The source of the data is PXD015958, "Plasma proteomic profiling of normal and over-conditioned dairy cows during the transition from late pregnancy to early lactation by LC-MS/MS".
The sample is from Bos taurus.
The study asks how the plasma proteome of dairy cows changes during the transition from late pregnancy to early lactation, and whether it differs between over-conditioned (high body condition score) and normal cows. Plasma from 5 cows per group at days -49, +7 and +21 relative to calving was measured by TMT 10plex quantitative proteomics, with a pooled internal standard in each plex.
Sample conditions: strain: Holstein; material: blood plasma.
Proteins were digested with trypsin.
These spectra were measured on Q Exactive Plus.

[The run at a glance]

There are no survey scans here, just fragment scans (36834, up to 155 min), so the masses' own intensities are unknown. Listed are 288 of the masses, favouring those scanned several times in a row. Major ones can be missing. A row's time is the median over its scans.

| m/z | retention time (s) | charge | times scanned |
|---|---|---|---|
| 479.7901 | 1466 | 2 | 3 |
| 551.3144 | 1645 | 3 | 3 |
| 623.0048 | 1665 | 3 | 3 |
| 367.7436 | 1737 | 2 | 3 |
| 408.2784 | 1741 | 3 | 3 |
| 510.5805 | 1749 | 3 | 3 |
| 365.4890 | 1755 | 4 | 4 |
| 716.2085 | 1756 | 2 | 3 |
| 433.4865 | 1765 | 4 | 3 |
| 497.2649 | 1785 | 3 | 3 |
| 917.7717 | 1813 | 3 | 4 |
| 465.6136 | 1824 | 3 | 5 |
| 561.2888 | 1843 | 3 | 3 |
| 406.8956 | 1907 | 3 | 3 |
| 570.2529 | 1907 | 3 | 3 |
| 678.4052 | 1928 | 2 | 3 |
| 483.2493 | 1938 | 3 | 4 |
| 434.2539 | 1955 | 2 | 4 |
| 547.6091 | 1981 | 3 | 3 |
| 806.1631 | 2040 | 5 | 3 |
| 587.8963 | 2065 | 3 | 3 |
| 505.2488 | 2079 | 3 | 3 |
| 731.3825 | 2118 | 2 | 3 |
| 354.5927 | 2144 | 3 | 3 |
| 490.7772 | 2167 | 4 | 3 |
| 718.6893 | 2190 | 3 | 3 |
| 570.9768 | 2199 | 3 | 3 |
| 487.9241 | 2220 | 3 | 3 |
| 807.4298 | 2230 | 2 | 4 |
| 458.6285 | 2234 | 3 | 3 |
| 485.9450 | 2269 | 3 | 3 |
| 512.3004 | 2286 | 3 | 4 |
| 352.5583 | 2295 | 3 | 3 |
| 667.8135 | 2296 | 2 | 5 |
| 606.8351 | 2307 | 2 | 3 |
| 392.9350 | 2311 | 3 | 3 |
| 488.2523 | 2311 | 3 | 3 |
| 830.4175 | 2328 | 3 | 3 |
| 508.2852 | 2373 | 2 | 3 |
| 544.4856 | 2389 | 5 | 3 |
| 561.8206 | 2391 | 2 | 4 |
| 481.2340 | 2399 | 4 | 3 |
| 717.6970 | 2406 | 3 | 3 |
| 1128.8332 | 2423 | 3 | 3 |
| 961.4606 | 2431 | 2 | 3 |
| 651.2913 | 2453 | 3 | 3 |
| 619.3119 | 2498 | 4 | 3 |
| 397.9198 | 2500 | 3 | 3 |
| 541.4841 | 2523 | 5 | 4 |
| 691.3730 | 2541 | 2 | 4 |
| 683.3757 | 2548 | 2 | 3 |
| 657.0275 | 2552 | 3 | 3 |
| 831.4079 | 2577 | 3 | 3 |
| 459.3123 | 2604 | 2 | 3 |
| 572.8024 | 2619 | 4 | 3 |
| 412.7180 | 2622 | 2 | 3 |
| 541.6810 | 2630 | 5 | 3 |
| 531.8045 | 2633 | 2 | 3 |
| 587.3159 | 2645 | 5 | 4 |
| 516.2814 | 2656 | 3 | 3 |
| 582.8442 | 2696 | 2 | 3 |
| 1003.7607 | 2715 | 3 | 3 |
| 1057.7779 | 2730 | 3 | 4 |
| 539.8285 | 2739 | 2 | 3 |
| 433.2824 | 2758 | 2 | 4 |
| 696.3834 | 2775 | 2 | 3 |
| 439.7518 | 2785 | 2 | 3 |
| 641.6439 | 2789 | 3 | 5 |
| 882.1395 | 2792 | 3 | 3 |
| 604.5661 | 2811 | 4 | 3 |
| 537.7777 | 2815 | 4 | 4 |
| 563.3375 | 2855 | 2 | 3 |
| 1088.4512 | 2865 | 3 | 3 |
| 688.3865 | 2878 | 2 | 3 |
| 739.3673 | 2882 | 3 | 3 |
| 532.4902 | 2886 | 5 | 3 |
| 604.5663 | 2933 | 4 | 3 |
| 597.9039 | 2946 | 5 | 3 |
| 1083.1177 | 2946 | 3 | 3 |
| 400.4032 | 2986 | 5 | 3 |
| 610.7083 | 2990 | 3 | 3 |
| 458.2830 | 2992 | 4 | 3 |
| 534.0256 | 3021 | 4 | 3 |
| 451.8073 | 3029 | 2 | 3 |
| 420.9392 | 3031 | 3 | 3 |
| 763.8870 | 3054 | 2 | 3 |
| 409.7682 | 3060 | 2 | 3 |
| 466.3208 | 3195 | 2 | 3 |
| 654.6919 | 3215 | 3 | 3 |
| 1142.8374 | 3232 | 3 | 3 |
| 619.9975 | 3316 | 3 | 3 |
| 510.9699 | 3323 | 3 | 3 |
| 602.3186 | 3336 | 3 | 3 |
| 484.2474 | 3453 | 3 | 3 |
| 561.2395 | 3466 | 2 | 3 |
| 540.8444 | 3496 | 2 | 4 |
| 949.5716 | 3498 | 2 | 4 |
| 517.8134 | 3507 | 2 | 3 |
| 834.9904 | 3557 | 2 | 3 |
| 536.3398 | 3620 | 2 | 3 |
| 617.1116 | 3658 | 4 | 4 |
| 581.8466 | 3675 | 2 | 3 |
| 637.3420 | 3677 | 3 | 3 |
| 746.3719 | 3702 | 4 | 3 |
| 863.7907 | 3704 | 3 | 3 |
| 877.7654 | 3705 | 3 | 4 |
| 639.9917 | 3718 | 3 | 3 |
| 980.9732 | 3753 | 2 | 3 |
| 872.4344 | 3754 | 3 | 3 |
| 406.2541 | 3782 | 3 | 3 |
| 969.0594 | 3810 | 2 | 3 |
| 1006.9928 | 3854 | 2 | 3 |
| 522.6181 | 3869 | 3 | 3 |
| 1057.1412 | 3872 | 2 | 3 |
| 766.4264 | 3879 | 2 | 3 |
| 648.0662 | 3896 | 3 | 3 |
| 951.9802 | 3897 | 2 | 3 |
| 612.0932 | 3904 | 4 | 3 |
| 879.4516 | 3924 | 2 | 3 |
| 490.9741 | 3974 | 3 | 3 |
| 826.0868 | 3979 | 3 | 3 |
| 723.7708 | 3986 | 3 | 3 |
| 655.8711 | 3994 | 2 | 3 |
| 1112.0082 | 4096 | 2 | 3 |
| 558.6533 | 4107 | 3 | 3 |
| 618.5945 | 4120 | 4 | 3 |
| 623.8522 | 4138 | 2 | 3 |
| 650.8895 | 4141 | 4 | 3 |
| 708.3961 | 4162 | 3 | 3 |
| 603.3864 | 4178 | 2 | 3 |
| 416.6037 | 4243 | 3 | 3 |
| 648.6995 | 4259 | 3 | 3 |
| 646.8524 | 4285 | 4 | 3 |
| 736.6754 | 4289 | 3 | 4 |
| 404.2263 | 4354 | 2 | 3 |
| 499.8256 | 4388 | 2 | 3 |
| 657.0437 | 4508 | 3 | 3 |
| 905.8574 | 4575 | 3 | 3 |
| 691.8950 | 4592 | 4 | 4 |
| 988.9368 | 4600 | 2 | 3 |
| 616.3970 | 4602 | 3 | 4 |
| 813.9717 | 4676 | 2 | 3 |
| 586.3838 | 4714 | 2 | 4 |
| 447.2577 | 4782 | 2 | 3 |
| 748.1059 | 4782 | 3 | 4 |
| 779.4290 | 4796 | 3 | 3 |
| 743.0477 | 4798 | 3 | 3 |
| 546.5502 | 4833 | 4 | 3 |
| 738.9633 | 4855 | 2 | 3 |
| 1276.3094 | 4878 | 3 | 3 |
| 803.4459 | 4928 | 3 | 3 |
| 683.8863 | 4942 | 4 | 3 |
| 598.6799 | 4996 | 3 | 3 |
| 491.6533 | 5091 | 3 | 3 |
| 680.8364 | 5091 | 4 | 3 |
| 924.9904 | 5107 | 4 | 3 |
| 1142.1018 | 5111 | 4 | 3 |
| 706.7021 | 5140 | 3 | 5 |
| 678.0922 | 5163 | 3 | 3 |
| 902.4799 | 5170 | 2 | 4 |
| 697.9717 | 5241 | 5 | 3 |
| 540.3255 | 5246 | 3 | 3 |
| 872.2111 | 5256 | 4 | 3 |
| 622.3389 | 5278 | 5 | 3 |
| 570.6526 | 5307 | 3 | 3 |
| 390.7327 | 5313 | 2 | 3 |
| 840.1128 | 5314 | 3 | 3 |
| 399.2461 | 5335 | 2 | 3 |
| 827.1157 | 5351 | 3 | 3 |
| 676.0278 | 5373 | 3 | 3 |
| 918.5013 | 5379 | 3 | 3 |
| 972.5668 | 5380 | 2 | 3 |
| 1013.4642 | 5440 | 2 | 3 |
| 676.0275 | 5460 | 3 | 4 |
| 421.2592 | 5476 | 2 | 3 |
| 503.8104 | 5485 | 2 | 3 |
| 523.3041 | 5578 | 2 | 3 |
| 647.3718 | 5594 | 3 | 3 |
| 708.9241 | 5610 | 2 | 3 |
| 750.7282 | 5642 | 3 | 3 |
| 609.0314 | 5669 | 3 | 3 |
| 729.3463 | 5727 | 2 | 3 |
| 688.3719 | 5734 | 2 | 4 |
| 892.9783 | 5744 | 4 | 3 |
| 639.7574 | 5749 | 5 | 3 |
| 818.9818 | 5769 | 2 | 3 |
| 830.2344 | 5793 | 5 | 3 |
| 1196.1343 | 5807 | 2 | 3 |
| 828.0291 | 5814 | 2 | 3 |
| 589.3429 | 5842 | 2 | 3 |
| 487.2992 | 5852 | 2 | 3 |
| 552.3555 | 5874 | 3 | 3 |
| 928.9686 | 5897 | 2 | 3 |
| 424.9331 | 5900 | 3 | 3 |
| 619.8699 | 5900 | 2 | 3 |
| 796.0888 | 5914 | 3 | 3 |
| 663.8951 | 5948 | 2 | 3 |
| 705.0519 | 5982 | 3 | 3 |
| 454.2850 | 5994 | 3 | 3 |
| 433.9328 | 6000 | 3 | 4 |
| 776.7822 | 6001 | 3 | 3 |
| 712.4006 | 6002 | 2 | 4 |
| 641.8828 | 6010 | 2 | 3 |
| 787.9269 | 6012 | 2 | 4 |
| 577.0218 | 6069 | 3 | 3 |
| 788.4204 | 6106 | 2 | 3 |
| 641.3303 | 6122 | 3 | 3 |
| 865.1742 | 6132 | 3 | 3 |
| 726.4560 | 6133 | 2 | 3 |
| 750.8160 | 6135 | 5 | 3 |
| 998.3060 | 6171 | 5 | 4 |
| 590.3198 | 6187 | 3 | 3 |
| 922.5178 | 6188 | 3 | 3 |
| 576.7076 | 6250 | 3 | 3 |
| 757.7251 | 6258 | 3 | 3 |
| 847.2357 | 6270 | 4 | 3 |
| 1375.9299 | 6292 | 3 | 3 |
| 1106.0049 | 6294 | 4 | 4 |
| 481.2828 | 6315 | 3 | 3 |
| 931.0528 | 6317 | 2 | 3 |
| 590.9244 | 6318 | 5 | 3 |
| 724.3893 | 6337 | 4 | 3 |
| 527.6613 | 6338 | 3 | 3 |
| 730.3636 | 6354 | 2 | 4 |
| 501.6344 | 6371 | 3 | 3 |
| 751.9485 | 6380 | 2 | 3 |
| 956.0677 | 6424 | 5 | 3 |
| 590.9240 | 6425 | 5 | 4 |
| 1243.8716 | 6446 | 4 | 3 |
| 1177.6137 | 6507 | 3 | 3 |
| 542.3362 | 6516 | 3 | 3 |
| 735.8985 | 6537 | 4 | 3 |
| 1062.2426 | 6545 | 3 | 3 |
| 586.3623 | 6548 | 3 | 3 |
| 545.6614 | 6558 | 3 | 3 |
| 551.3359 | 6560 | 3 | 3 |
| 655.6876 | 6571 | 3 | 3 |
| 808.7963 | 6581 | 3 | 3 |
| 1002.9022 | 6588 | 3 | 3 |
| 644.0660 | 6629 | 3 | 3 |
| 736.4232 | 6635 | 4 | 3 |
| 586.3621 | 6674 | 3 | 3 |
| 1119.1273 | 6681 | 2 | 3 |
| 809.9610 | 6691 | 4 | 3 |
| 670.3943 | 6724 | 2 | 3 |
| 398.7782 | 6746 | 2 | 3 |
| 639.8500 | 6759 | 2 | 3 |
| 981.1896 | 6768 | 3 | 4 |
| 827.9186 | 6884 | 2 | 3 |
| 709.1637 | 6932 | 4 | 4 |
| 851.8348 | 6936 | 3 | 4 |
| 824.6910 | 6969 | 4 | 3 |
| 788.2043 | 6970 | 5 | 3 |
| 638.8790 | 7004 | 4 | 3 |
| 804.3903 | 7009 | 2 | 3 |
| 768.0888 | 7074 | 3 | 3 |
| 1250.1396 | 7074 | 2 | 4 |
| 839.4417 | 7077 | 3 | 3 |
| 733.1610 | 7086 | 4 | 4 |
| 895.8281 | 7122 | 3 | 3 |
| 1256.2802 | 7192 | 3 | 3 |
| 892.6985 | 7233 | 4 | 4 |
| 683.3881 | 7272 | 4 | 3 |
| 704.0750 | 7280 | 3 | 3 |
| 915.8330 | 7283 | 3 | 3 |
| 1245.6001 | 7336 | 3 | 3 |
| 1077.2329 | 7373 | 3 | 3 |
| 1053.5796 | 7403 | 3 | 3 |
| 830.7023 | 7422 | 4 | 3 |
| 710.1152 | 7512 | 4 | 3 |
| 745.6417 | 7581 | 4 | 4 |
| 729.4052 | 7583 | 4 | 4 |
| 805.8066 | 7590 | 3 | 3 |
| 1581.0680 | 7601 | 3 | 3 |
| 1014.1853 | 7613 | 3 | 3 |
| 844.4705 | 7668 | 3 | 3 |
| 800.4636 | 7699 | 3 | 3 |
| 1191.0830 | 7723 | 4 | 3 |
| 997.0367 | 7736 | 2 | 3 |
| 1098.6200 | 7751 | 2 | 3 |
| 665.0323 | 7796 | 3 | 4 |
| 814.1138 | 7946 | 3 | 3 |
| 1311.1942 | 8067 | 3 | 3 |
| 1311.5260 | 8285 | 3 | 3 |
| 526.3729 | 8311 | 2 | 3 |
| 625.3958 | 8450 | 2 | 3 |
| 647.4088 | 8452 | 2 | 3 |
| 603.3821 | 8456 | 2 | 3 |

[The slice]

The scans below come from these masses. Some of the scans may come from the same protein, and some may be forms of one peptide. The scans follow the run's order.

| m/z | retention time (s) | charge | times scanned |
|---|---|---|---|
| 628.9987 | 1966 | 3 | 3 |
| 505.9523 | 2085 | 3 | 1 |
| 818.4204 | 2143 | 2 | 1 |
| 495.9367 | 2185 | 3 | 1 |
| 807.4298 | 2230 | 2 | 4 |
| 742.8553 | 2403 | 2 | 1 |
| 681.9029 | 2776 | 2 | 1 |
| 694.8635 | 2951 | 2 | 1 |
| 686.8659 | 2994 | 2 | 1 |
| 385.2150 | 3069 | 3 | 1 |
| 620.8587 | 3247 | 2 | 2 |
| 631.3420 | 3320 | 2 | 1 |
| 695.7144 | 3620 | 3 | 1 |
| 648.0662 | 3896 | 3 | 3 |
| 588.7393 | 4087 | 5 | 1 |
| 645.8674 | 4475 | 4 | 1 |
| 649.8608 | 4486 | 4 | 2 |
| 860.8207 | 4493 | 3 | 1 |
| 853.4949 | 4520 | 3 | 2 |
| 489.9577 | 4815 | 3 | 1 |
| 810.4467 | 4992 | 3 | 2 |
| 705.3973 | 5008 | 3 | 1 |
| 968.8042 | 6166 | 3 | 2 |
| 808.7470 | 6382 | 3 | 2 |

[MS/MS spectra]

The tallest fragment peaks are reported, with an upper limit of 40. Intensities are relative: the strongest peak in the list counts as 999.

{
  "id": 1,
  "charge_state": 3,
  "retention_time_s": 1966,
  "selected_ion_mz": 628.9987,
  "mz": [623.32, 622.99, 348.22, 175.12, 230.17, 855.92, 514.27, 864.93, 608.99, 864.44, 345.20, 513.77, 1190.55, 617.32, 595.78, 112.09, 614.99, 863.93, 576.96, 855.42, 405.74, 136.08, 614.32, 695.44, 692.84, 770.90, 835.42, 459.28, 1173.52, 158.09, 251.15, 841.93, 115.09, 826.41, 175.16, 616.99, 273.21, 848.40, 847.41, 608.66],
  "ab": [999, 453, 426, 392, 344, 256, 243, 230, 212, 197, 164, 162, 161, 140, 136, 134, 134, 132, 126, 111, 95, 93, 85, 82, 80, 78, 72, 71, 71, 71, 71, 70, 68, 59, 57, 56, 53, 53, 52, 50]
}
Interpretation: (tmt)-N(deam)RQTESEDK(tmt)YR, 99%
From: Ig-like domain-containing protein (A0AAA9T0J6)
Peak labels:
parent-17^3 623.32
parent-18^3 622.99
y3^2 348.22
y1 175.12
intact tag 230.17
y10^3 514.27
b1 345.20
y6^2 513.77
b8 1190.55
b8^2 595.78
imm R-17 112.09
y4^2 405.74
imm Y 136.08
y3 695.44
y9^2 692.84
y10^2 770.90
b8-17 1173.52
y1-17 158.09
b2^2 251.15

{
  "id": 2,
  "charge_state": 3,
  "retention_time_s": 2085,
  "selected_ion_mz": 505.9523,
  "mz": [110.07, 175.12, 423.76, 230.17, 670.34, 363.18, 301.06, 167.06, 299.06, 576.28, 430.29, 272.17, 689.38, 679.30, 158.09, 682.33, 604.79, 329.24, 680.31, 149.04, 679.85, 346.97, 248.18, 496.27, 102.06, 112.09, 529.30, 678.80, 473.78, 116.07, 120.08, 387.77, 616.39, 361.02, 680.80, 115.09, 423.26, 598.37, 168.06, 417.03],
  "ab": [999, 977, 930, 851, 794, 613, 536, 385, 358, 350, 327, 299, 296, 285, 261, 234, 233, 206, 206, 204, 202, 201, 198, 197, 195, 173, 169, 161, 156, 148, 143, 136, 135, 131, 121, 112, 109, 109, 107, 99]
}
Interpretation: (tmt)-SGK(tmt)DPNHFR, 35%
From: Serum amyloid A protein (SAA1, P35541) (or a close relative), if the peptide is right
Peak labels:
imm H 110.07
y1 175.12
b4^2 423.76
intact tag 230.17
y5 670.34
y1-17 158.09
imm R-17 112.09
b6^2 529.30
imm F 120.08

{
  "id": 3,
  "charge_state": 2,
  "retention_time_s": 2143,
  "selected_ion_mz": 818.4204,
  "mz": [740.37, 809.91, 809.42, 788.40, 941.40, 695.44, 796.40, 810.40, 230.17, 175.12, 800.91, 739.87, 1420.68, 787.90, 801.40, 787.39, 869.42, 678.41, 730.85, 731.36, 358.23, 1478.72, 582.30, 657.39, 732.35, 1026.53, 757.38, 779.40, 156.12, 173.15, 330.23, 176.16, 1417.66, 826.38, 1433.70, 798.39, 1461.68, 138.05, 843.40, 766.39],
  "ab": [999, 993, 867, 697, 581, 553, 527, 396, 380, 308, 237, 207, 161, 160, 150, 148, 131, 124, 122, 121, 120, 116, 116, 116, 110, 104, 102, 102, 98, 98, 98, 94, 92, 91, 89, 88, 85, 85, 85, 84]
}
Against scan 1, the neutral mass is about 249.15 Da lighter. The peaks in common include scan 1's y1 and y3. Shifted by that mass: that scan's b8 to 941.40 (b6 here).
Interpretation: (tmt)-QTESEDK(tmt)YR plus a sodium ion in place of a proton (+21.982 Da), site not determined, 90%
From: Ig-like domain-containing protein (A0AAA9T0J6)
Peak labels:
parent-17^2 809.91
parent-18^2 809.42
b6 941.40
y3 695.44
intact tag 230.17
y1 175.12
y3-17 678.41
b8^2 731.36
b1 358.23
a3 582.30
y6 1026.53
a1 330.23
b5 826.38

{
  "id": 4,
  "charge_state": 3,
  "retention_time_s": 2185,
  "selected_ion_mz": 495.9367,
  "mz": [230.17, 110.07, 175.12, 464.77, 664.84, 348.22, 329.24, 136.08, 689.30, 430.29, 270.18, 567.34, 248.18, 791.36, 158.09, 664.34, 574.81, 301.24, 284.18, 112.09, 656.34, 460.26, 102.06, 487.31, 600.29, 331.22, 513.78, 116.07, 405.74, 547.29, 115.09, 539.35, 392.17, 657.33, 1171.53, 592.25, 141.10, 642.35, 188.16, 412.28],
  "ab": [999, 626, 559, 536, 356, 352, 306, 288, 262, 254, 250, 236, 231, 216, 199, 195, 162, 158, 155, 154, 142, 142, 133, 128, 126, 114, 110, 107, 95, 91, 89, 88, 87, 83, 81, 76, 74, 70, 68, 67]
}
Against scan 1, the neutral mass is about 399.19 Da lighter. The peaks in common include scan 1's y1, y3^2, y4^2 and y6^2. Shifted by that mass: scan 1's b8 to 791.36 (b5 here).
Interpretation: (tmt)-TESEDK(tmt)YR, 99%
From: Ig-like domain-containing protein (A0AAA9T0J6)
Peak labels:
intact tag 230.17
y1 175.12
y3^2 348.22
imm Y 136.08
b5 791.36
y1-17 158.09
b6^2 574.81
imm R-17 112.09
b2 460.26
imm E 102.06
b1 331.22
y6^2 513.78
y4^2 405.74
b3 547.29

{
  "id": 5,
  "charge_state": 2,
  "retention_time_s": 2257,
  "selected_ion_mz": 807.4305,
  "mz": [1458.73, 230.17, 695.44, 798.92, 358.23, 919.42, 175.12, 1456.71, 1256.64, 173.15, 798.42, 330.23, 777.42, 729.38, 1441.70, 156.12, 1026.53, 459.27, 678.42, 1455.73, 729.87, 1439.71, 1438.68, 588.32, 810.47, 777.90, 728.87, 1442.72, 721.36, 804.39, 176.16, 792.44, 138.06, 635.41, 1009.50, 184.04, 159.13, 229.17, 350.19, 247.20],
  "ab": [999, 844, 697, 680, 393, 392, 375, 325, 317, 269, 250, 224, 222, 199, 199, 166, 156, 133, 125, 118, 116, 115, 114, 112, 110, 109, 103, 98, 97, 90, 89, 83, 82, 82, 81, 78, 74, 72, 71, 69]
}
Relative to scan 3, this peptide measures about 21.98 Da lighter. Recurring here: scan 3's b1, y1, y3 and y6. Moved by the same mass: that scan's b5 to 804.39, b6 to 919.42.
Interpretation: (tmt)-QTESEDK(tmt)YR, 99%
From: Ig-like domain-containing protein (A0AAA9T0J6)
Peak labels:
intact tag 230.17
y3 695.44
parent-17^2 798.92
b1 358.23
b6 919.42
y1 175.12
y8 1256.64
parent-18^2 798.42
a1 330.23
y6 1026.53
b2 459.27
y3-17 678.42
b3 588.32
y4 810.47
b5 804.39
y6-17 1009.50

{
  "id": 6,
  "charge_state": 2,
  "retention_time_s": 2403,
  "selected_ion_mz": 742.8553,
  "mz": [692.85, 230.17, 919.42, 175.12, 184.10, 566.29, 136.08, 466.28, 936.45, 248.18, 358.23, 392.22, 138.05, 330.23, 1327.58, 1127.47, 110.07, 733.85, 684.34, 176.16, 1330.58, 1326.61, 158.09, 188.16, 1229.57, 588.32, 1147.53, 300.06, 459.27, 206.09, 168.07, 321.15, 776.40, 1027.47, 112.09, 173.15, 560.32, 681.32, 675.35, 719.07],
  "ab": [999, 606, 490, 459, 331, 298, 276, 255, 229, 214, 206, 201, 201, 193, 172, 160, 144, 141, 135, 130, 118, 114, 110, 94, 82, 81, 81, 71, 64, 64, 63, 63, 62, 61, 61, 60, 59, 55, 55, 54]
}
Relative to scan 5, the neutral mass is about 129.15 Da lighter. Recurring here: that scan's b1, b2, b3, b6 and y1. Shifted by that mass: that scan's y3 to 566.29, y4 to 681.32, y8 to 1127.47.
Interpretation: (tmt)-QTESEDK(succ)YR, 90%
From: Ig-like domain-containing protein (A0AAA9T0J6)
Peak labels:
intact tag 230.17
b6 919.42
y1 175.12
y3 566.29
imm Y 136.08
b1 358.23
a1 330.23
y8 1127.47
parent-18^2 733.85
y1-17 158.09
b3 588.32
b7 1147.53
b2 459.27
y2-17 321.15
imm R-17 112.09
a3 560.32
y4 681.32
b4 675.35

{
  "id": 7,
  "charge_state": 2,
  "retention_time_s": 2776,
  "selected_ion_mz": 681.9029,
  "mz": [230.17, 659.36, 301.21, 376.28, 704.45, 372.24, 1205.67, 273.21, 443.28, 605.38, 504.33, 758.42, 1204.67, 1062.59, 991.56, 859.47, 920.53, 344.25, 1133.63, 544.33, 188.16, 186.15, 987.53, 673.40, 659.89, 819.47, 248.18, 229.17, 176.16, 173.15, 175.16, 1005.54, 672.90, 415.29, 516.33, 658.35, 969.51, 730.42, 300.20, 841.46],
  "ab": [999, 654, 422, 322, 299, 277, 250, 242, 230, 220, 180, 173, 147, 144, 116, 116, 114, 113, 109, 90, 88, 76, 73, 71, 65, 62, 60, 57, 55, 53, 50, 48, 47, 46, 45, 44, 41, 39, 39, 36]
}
Interpretation: (tmt)-AAATDVTQK(tmt), 99%
From: Ovarian and testicular apolipoprotein N (ApoN, Q68RU0)
Peak labels:
intact tag 230.17
b5 659.36
b1 301.21
y1 376.28
y4 704.45
b2 372.24
a1 273.21
b3 443.28
y3 605.38
y2 504.33
b6 758.42
y8 1062.59
y7 991.56
b7 859.47
y6 920.53
a2 344.25
b4 544.33
b8 987.53
parent-18^2+i 673.40
y5 819.47
parent-18^2 672.90
a3 415.29
a4 516.33
b8-18 969.51
a6 730.42
b7-18 841.46

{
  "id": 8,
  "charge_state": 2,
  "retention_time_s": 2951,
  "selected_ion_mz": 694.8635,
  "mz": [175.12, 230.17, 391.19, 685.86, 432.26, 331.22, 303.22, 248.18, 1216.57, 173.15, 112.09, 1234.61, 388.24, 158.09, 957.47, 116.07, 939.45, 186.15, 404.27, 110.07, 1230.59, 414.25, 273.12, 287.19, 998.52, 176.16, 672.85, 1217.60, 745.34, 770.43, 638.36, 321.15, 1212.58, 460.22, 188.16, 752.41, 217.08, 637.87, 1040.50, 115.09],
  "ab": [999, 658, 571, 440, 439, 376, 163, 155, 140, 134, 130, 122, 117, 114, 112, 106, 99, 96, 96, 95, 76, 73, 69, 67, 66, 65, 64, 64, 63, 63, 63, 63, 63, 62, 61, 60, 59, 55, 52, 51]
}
Interpretation: (tmt)-TTPP(ox)QLDTDR, 35%; (tmt)-TTP(ox)PQLDTDR, 35%
From: Ig-like domain-containing protein (A0AAA9T0J6), if the peptide is right
Peak labels under the best match:
y1 175.12
intact tag 230.17
y3 391.19
parent-18^2 685.86
b2 432.26
b1 331.22
a1 303.22
imm R-17 112.09
y1-17 158.09
y8-18 939.45
a2 404.27
b2-18 414.25
y2-17 273.12
b5 770.43
b5-18 752.41
internal DT 217.08
y9-18 1040.50

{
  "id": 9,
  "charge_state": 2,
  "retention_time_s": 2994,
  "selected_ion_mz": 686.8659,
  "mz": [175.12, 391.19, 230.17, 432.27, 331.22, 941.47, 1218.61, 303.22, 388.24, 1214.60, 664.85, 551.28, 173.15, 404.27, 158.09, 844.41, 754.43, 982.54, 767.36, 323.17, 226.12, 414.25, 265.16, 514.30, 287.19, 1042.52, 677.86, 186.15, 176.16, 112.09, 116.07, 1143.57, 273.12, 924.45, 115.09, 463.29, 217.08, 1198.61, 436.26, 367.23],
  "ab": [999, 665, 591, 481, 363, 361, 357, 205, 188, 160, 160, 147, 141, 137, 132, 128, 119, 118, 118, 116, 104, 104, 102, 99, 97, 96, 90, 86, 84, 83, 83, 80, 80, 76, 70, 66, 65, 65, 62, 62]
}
Interpretation: (tmt)-TTPPQLDTDR, 99%
From: Ig-like domain-containing protein (A0AAA9T0J6)
Peak labels:
y1 175.12
y3 391.19
intact tag 230.17
b2 432.27
b1 331.22
y8 941.47
a1 303.22
internal PPQLD 551.28
a2 404.27
y1-17 158.09
y7 844.41
b5 754.43
b7 982.54
internal PPQ 323.17
internal PQ 226.12
b2-18 414.25
y9 1042.52
parent-18^2 677.86
imm R-17 112.09
y2-17 273.12
y8-17 924.45
internal DT 217.08
b9 1198.61
internal PPQL 436.26

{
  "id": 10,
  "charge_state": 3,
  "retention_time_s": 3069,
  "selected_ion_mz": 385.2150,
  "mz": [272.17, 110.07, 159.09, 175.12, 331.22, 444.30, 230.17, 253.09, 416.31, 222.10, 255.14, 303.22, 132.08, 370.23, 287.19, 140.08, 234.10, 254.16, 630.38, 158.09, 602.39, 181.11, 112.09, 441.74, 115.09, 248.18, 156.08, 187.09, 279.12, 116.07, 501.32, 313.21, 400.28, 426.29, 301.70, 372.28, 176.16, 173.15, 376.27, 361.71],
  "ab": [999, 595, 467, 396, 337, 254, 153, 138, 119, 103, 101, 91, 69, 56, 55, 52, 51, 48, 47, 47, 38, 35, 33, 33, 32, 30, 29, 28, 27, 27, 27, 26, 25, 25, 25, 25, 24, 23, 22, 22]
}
Interpretation: (tmt)-TLWHDPR, 98%
From: Thrombospondin-1 (THBS1, Q28178)
Peak labels:
y2 272.17
imm H 110.07
imm W 159.09
y1 175.12
b1 331.22
b2 444.30
intact tag 230.17
internal HD 253.09
a2 416.31
y2-17 255.14
a1 303.22
y2-18 254.16
b3 630.38
y1-17 158.09
a3 602.39
imm R-17 112.09
b5^2 441.74
b2-18 426.29

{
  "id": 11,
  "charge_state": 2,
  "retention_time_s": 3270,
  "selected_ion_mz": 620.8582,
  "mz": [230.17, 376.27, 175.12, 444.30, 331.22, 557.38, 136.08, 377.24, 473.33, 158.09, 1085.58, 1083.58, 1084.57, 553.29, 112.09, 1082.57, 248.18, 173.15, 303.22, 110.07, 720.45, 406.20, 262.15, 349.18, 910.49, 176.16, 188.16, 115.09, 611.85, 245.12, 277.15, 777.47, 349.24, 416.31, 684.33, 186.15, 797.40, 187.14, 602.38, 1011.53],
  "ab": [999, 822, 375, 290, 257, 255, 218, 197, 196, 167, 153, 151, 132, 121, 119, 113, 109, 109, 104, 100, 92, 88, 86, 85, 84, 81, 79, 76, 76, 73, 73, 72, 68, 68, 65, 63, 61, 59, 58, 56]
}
Interpretation: (tmt)-TLIYGTTSR, 75%
Peak labels:
intact tag 230.17
y1 175.12
b2 444.30
b1 331.22
b3 557.38
imm Y 136.08
y1-17 158.09
imm R-17 112.09
a1 303.22
b4 720.45
y2 262.15
parent-18^2 611.85
y2-17 245.12
b5 777.47
a2 416.31
y6 684.33

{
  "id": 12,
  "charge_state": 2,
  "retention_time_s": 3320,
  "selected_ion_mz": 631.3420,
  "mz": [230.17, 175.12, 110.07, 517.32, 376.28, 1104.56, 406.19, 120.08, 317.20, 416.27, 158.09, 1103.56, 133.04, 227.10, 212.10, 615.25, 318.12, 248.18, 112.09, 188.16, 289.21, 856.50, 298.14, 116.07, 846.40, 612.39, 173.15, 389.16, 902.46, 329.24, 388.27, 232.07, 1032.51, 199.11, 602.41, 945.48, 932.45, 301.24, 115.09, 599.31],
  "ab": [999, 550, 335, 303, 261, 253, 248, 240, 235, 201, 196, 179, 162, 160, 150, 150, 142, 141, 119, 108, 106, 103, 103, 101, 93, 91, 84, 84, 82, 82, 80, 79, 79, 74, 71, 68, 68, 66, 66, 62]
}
Interpretation: (tmt)-SVTLPEAC(cam)R, 99%
From: Ovarian and testicular apolipoprotein N (ApoN, Q68RU0)
Peak labels:
intact tag 230.17
y1 175.12
b3 517.32
y3 406.19
b1 317.20
b2 416.27
y1-17 158.09
imm C(cam) 133.04
y5-17 615.25
y2-17 318.12
imm R-17 112.09
a1 289.21
b6 856.50
internal PEA 298.14
y7 846.40
b4-18 612.39
y3-17 389.16
a2 388.27
y8 945.48

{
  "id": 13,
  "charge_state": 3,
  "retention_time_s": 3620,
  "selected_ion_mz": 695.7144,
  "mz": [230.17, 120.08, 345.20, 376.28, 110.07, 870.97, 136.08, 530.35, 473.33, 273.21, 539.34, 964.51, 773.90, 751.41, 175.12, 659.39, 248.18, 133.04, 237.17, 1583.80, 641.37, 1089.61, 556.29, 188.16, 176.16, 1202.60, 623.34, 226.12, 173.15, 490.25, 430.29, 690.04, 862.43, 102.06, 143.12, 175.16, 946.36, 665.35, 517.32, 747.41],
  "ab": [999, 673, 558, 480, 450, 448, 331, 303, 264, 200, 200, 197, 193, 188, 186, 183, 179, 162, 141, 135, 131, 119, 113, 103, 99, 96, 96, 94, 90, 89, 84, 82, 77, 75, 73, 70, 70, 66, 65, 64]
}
Interpretation: (tmt)-DPNHFRPAGLPDK(tmt)Y, 90%
From: Serum amyloid A protein (SAA1, P35541) (or a close relative)
Peak labels:
intact tag 230.17
imm F 120.08
b1 345.20
imm H 110.07
y13^2 870.97
imm Y 136.08
y2 539.34
b12^2 773.90
y4 751.41
y8 1089.61
b3 556.29
internal PAG 226.12
b6-17^2 490.25
parent-17^3 690.04

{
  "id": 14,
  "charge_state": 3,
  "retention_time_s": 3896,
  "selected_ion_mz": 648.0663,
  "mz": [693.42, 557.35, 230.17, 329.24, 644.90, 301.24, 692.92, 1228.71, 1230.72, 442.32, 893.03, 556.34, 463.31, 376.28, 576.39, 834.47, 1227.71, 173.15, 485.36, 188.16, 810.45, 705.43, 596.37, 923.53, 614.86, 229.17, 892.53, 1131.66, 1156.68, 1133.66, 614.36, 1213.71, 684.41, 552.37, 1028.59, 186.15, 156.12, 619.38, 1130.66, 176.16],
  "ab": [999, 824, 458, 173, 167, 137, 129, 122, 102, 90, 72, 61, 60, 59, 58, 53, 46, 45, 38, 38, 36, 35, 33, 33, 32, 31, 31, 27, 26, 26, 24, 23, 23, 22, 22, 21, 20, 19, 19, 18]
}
Interpretation: (tmt)-VLDPPK(tmt)EELSK(tmt), 99%
From: Ig-like domain-containing protein (A0AAA9T0J6)
Peak labels:
y8^2 693.42
b3 557.35
intact tag 230.17
b1 329.24
y7^2 644.90
a1 301.24
b2 442.32
y2 463.31
y1 376.28
y3 576.39
y5 834.47
internal PPK(tmt)EE 810.45
y4 705.43
y6^2 596.37
internal PPK(tmt)EEL 923.53
y8-18^2 684.41
internal PPK(tmt) 552.37
b7^2 619.38

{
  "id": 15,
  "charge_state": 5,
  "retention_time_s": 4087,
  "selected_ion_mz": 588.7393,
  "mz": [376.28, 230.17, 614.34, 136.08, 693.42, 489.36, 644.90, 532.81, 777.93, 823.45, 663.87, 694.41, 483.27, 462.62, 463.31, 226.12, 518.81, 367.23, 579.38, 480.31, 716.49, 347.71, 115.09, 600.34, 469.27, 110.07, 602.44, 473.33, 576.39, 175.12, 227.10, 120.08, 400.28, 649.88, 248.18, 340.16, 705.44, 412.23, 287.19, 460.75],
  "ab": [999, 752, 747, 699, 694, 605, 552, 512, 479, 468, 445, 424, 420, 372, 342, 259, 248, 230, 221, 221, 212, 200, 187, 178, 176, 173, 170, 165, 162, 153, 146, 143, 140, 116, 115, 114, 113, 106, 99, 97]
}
Relative to scan 14, the neutral mass is about 997.48 Da heavier. The peaks in common include that scan's y1, y2, y3, y4, y7^2 and y8^2.
Interpretation: (tmt)-GPAREPQVYVLDPPK(tmt)EELSK(tmt), 99%
From: Ig-like domain-containing protein (A0AAA9T0J6)
Peak labels:
y1 376.28
intact tag 230.17
b9^2 614.34
imm Y 136.08
y8^2 693.42
y7^2 644.90
b8^2 532.81
b12^2 777.93
b10^2 663.87
b7^2 483.27
y8^3 462.62
y2 463.31
internal PQ 226.12
y3 576.39
internal EP 227.10
y4 705.44
b1 287.19
Apparently also in the isolation window: (tmt)-HLVDEPQNLIK(tmt)/3 at m/z 588.68, with b2 480.31, y2 489.36, b3 579.38, y3 602.44, b4 694.41, y4 716.49, b5 823.45

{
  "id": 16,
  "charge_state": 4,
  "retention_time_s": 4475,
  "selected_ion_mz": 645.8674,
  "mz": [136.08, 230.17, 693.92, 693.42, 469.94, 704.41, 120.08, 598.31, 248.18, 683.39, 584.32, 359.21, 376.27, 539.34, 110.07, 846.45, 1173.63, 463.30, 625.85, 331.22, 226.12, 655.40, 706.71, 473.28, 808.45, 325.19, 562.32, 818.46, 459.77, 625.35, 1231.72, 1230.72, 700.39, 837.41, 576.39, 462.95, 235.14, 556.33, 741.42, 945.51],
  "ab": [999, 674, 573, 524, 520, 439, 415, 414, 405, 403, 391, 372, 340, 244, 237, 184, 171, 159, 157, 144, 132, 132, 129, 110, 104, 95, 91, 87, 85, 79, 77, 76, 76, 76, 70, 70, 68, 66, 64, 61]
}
Interpretation: unassigned

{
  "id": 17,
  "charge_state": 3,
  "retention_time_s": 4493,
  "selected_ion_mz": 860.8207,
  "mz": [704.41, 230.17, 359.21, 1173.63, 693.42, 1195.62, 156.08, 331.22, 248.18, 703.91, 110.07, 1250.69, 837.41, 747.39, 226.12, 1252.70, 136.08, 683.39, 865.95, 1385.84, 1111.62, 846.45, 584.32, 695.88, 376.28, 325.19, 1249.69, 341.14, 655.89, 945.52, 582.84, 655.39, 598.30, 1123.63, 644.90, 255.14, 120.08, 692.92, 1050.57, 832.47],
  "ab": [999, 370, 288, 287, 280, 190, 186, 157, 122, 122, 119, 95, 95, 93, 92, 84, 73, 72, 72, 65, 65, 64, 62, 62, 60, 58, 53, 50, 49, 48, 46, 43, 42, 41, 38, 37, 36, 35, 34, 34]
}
Interpretation: (tmt)-EPQVYVLDPPK(tmt)EELSK(tmt) with a sodium ion in place of a proton (+21.982 Da); the site is not settled, 90%
From: Ig-like domain-containing protein (A0AAA9T0J6)
Peak labels:
y8^2 704.41
intact tag 230.17
b1 359.21
b8 1173.63
a1 331.22
internal PQ 226.12
imm Y 136.08
b4 683.39
y15^2 1111.62
b5 846.45
b3 584.32
y1 376.28
internal PQV 325.19
y7^2 655.89
b6 945.52
a4 655.39
b14-18^2 1050.57

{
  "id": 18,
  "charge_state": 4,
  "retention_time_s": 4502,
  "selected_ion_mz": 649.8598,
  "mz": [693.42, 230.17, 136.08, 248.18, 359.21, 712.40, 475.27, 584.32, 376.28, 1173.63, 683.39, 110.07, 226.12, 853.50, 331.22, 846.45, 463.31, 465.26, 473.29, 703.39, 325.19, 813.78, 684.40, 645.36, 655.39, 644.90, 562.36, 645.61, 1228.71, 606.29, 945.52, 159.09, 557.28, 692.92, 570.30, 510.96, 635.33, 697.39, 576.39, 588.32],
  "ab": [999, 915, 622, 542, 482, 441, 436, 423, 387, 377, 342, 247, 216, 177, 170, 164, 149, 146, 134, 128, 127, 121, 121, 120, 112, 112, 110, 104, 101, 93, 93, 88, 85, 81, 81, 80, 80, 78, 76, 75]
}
Interpretation: none found

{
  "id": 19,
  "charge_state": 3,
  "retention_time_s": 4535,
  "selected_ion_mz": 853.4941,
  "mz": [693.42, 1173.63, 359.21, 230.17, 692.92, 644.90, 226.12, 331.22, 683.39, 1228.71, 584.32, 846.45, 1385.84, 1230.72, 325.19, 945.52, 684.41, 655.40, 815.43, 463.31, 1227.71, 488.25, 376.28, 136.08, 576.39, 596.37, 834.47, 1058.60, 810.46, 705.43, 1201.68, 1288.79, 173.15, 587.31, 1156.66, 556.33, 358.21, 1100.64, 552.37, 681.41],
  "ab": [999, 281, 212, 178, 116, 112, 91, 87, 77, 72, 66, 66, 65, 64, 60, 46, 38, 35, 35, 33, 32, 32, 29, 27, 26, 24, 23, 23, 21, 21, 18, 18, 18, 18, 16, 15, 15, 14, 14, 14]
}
Compared with scan 17, the neutral mass is about 21.98 Da lighter. Shared peaks include scan 17's b1, b3, b4, b5, b6, b8 and y1. Shifted by that mass, divided by the ion's charge: that scan's y7^2 to 644.90, y8^2 to 693.42, y15^2 to 1100.64.
Interpretation: (tmt)-EPQVYVLDPPK(tmt)EELSK(tmt), 99%
From: Ig-like domain-containing protein (A0AAA9T0J6)
Peak labels:
y8^2 693.42
b8 1173.63
b1 359.21
intact tag 230.17
y7^2 644.90
internal PQ 226.12
a1 331.22
b4 683.39
b3 584.32
b5 846.45
y8 1385.84
internal PQV 325.19
b6 945.52
a4 655.40
y2 463.31
internal PQVY 488.25
y1 376.28
imm Y 136.08
y3 576.39
y6^2 596.37
y5 834.47
b7 1058.60
internal PPK(tmt)EE 810.46
y4 705.43
y7 1288.79
internal PQVYV 587.31
a3 556.33
y15^2 1100.64
internal PPK(tmt) 552.37
internal PPK(tmt)E 681.41

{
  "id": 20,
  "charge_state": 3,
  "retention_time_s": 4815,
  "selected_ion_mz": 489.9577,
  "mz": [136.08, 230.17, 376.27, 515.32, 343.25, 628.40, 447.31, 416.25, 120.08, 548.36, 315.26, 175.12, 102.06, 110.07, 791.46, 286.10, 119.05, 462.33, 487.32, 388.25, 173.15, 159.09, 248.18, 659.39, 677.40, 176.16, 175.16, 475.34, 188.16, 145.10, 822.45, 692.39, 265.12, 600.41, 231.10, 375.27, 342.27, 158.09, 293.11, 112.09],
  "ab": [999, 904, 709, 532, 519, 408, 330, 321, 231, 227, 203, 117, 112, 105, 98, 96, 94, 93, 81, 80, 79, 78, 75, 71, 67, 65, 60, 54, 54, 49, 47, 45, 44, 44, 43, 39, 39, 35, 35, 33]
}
Interpretation: (tmt)-WVLYETAK(tmt), 99%
From: Ovarian and testicular apolipoprotein N (ApoN, Q68RU0)
Peak labels:
imm Y 136.08
intact tag 230.17
y1 376.27
b2 515.32
b3 628.40
y2 447.31
b1 416.25
y3 548.36
imm E 102.06
b4 791.46
a2 487.32
a1 388.25
imm W 159.09
y4-18 659.39
y4 677.40
y5-18 822.45
internal YE-28 265.12
a3 600.41
internal ET 231.10
internal YE 293.11

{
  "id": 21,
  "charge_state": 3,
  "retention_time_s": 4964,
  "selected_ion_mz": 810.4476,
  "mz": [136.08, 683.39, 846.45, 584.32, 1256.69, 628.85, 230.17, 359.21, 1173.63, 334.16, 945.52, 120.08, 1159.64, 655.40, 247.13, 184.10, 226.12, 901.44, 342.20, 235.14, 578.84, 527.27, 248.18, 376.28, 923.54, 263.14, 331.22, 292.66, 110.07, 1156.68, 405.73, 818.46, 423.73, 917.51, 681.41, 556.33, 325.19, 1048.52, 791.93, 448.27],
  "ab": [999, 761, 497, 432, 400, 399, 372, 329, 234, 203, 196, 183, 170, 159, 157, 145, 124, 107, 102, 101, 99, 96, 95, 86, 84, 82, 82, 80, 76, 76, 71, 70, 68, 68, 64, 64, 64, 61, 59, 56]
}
Interpretation: (tmt)-EPQVYVLDPPK(succ)EELSK(tmt), 35%
From: Ig-like domain-containing protein (A0AAA9T0J6), if the peptide is right
Peak labels:
imm Y 136.08
b4 683.39
b5 846.45
b3 584.32
y8 1256.69
y8^2 628.85
intact tag 230.17
b1 359.21
b8 1173.63
b6 945.52
y7 1159.64
a4 655.40
internal PQ 226.12
internal VY-28 235.14
y1 376.28
internal VY 263.14
a1 331.22
a5 818.46
a3 556.33
internal PQV 325.19

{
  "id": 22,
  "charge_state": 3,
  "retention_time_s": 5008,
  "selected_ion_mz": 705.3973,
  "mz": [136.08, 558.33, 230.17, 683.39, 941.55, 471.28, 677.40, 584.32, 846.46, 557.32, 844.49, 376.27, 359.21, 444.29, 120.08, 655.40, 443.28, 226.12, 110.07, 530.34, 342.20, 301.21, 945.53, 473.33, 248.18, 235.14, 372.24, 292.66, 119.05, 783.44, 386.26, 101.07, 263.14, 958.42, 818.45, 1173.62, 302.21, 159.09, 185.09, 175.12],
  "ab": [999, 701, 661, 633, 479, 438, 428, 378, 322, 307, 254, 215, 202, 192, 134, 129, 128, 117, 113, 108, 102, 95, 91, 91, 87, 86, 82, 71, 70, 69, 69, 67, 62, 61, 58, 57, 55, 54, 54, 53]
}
Against scan 19, this peptide measures about 444.29 Da lighter. The peaks in common include scan 19's b1, b3, b4, b5, b6 and b8. Shifted by that mass, divided by the ion's charge: scan 19's y7 to 844.49 (y5 here), y8 to 941.55 (y6 here), y8^2 to 471.28 (y6^2 here).
Interpretation: (tmt)-EPQVYVLDPPK(tmt)EEL, 99%
From: Ig-like domain-containing protein (A0AAA9T0J6)
Peak labels:
imm Y 136.08
intact tag 230.17
b4 683.39
y6 941.55
y6^2 471.28
b3 584.32
b5 846.46
y5 844.49
b1 359.21
a4 655.40
internal PQ 226.12
b6 945.53
internal VY-28 235.14
imm Q 101.07
internal VY 263.14
a5 818.45
b8 1173.62

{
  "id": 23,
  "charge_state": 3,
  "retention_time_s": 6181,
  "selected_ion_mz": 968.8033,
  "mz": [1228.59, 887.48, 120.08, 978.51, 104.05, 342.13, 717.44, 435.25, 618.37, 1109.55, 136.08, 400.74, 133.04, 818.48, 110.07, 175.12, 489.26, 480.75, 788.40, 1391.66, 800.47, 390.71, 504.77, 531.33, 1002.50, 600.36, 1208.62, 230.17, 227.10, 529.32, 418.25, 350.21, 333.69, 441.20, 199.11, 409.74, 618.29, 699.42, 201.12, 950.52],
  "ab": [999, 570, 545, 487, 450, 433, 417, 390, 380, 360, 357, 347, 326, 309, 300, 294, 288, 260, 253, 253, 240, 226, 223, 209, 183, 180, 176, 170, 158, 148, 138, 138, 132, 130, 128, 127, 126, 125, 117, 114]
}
Interpretation: (tmt)-STLSVTC(cam)MVTGFYPEDVAVEWQR, 90%
From: Ig-like domain-containing protein (A0AAA9T0J6)
Peak labels:
y10 1228.59
imm F 120.08
b7 978.51
imm M 104.05
internal PED 342.13
b4 618.37
b8 1109.55
imm Y 136.08
imm C(cam) 133.04
b6 818.48
y1 175.12
y3 489.26
y6 788.40
y11 1391.66
b6-18 800.47
b3 531.33
y8 1002.50
b4-18 600.36
b9 1208.62
intact tag 230.17
internal PE 227.10
b2 418.25
internal PEDV 441.20
internal PE-28 199.11
b5-18 699.42
internal LS 201.12
a7 950.52

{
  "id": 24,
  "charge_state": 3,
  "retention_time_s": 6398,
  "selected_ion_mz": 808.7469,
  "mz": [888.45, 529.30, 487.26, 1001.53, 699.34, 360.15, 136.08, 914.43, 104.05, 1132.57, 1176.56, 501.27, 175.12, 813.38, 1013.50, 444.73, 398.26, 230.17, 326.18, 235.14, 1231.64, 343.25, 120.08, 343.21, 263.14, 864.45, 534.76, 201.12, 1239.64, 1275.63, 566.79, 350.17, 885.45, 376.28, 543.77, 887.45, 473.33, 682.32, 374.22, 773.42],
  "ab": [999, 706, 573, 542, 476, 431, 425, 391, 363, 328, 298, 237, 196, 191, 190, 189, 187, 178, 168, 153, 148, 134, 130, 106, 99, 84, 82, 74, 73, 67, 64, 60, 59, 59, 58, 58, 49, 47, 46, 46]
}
Interpretation: (tmt)-IPESGGDNSVFDIFELTGAAR, 90%
From: Thrombospondin-1 (THBS1, Q28178)
Peak labels:
y1 175.12
intact tag 230.17
b1 343.25
imm F 120.08
y8 864.45
y11 1239.64
b7 885.45
y4 374.22

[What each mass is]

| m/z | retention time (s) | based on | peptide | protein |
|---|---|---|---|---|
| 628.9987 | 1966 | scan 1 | (tmt)-N(deam)RQTESEDK(tmt)YR | Ig-like domain-containing protein (A0AAA9T0J6) |
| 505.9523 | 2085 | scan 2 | (tmt)-SGK(tmt)DPNHFR (only a guess) | SAA1 (or a close relative), if the peptide is right |
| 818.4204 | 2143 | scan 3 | (tmt)-QTESEDK(tmt)YR with a sodium ion in place of a proton (+21.982 Da) (unlocalised) | Ig-like domain-containing protein (A0AAA9T0J6) |
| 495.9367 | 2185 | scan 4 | (tmt)-TESEDK(tmt)YR | Ig-like domain-containing protein (A0AAA9T0J6) |
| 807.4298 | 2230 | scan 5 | (tmt)-QTESEDK(tmt)YR | Ig-like domain-containing protein (A0AAA9T0J6) |
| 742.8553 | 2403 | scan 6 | (tmt)-QTESEDK(succ)YR | Ig-like domain-containing protein (A0AAA9T0J6) |
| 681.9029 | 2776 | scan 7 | (tmt)-AAATDVTQK(tmt) | ApoN |
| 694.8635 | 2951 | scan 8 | (tmt)-TTPP(ox)QLDTDR (only a guess) | Ig-like domain-containing protein (A0AAA9T0J6), if the peptide is right |
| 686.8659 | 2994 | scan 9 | (tmt)-TTPPQLDTDR | Ig-like domain-containing protein (A0AAA9T0J6) |
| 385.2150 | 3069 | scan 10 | (tmt)-TLWHDPR | THBS1 |
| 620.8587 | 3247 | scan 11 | (tmt)-TLIYGTTSR (uncertain) | - |
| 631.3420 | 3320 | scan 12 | (tmt)-SVTLPEAC(cam)R | ApoN |
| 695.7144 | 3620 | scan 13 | (tmt)-DPNHFRPAGLPDK(tmt)Y | SAA1 (or a close relative) |
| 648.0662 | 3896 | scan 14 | (tmt)-VLDPPK(tmt)EELSK(tmt) | Ig-like domain-containing protein (A0AAA9T0J6) |
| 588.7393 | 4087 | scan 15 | (tmt)-GPAREPQVYVLDPPK(tmt)EELSK(tmt) | Ig-like domain-containing protein (A0AAA9T0J6) |
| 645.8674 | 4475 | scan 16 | no label | - |
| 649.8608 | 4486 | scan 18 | no label | - |
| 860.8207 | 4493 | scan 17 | (tmt)-EPQVYVLDPPK(tmt)EELSK(tmt) with a sodium ion in place of a proton (+21.982 Da); the site is not settled | Ig-like domain-containing protein (A0AAA9T0J6) |
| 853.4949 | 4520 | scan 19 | (tmt)-EPQVYVLDPPK(tmt)EELSK(tmt) | Ig-like domain-containing protein (A0AAA9T0J6) |
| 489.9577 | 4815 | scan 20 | (tmt)-WVLYETAK(tmt) | ApoN |
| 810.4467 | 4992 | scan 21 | (tmt)-EPQVYVLDPPK(succ)EELSK(tmt) (only a guess) | Ig-like domain-containing protein (A0AAA9T0J6), if the peptide is right |
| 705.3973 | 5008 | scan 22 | (tmt)-EPQVYVLDPPK(tmt)EEL | Ig-like domain-containing protein (A0AAA9T0J6) |
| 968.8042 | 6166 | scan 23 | (tmt)-STLSVTC(cam)MVTGFYPEDVAVEWQR | Ig-like domain-containing protein (A0AAA9T0J6) |
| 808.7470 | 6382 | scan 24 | (tmt)-IPESGGDNSVFDIFELTGAAR | THBS1 |

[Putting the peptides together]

- Scans 1, 3, 4, 5, 6, 9, 14, 15, 17, 19, 22 and 23: 9 peptides of Ig-like domain-containing protein (A0AAA9T0J6). These scans cover residues 186-249 of its 364 residues. Scans 8 and 21 may belong here too.
- Scans 7, 12 and 20: 3 peptides of Ovarian and testicular apolipoprotein N (ApoN, Q68RU0). These scans cover residues 151-159, 164-171 and 191-199 of its 259 residues.
- Scans 10 and 24: 2 peptides of Thrombospondin-1 (THBS1, Q28178). These scans cover residues 21-41 and 1092-1098 of its 1170 residues.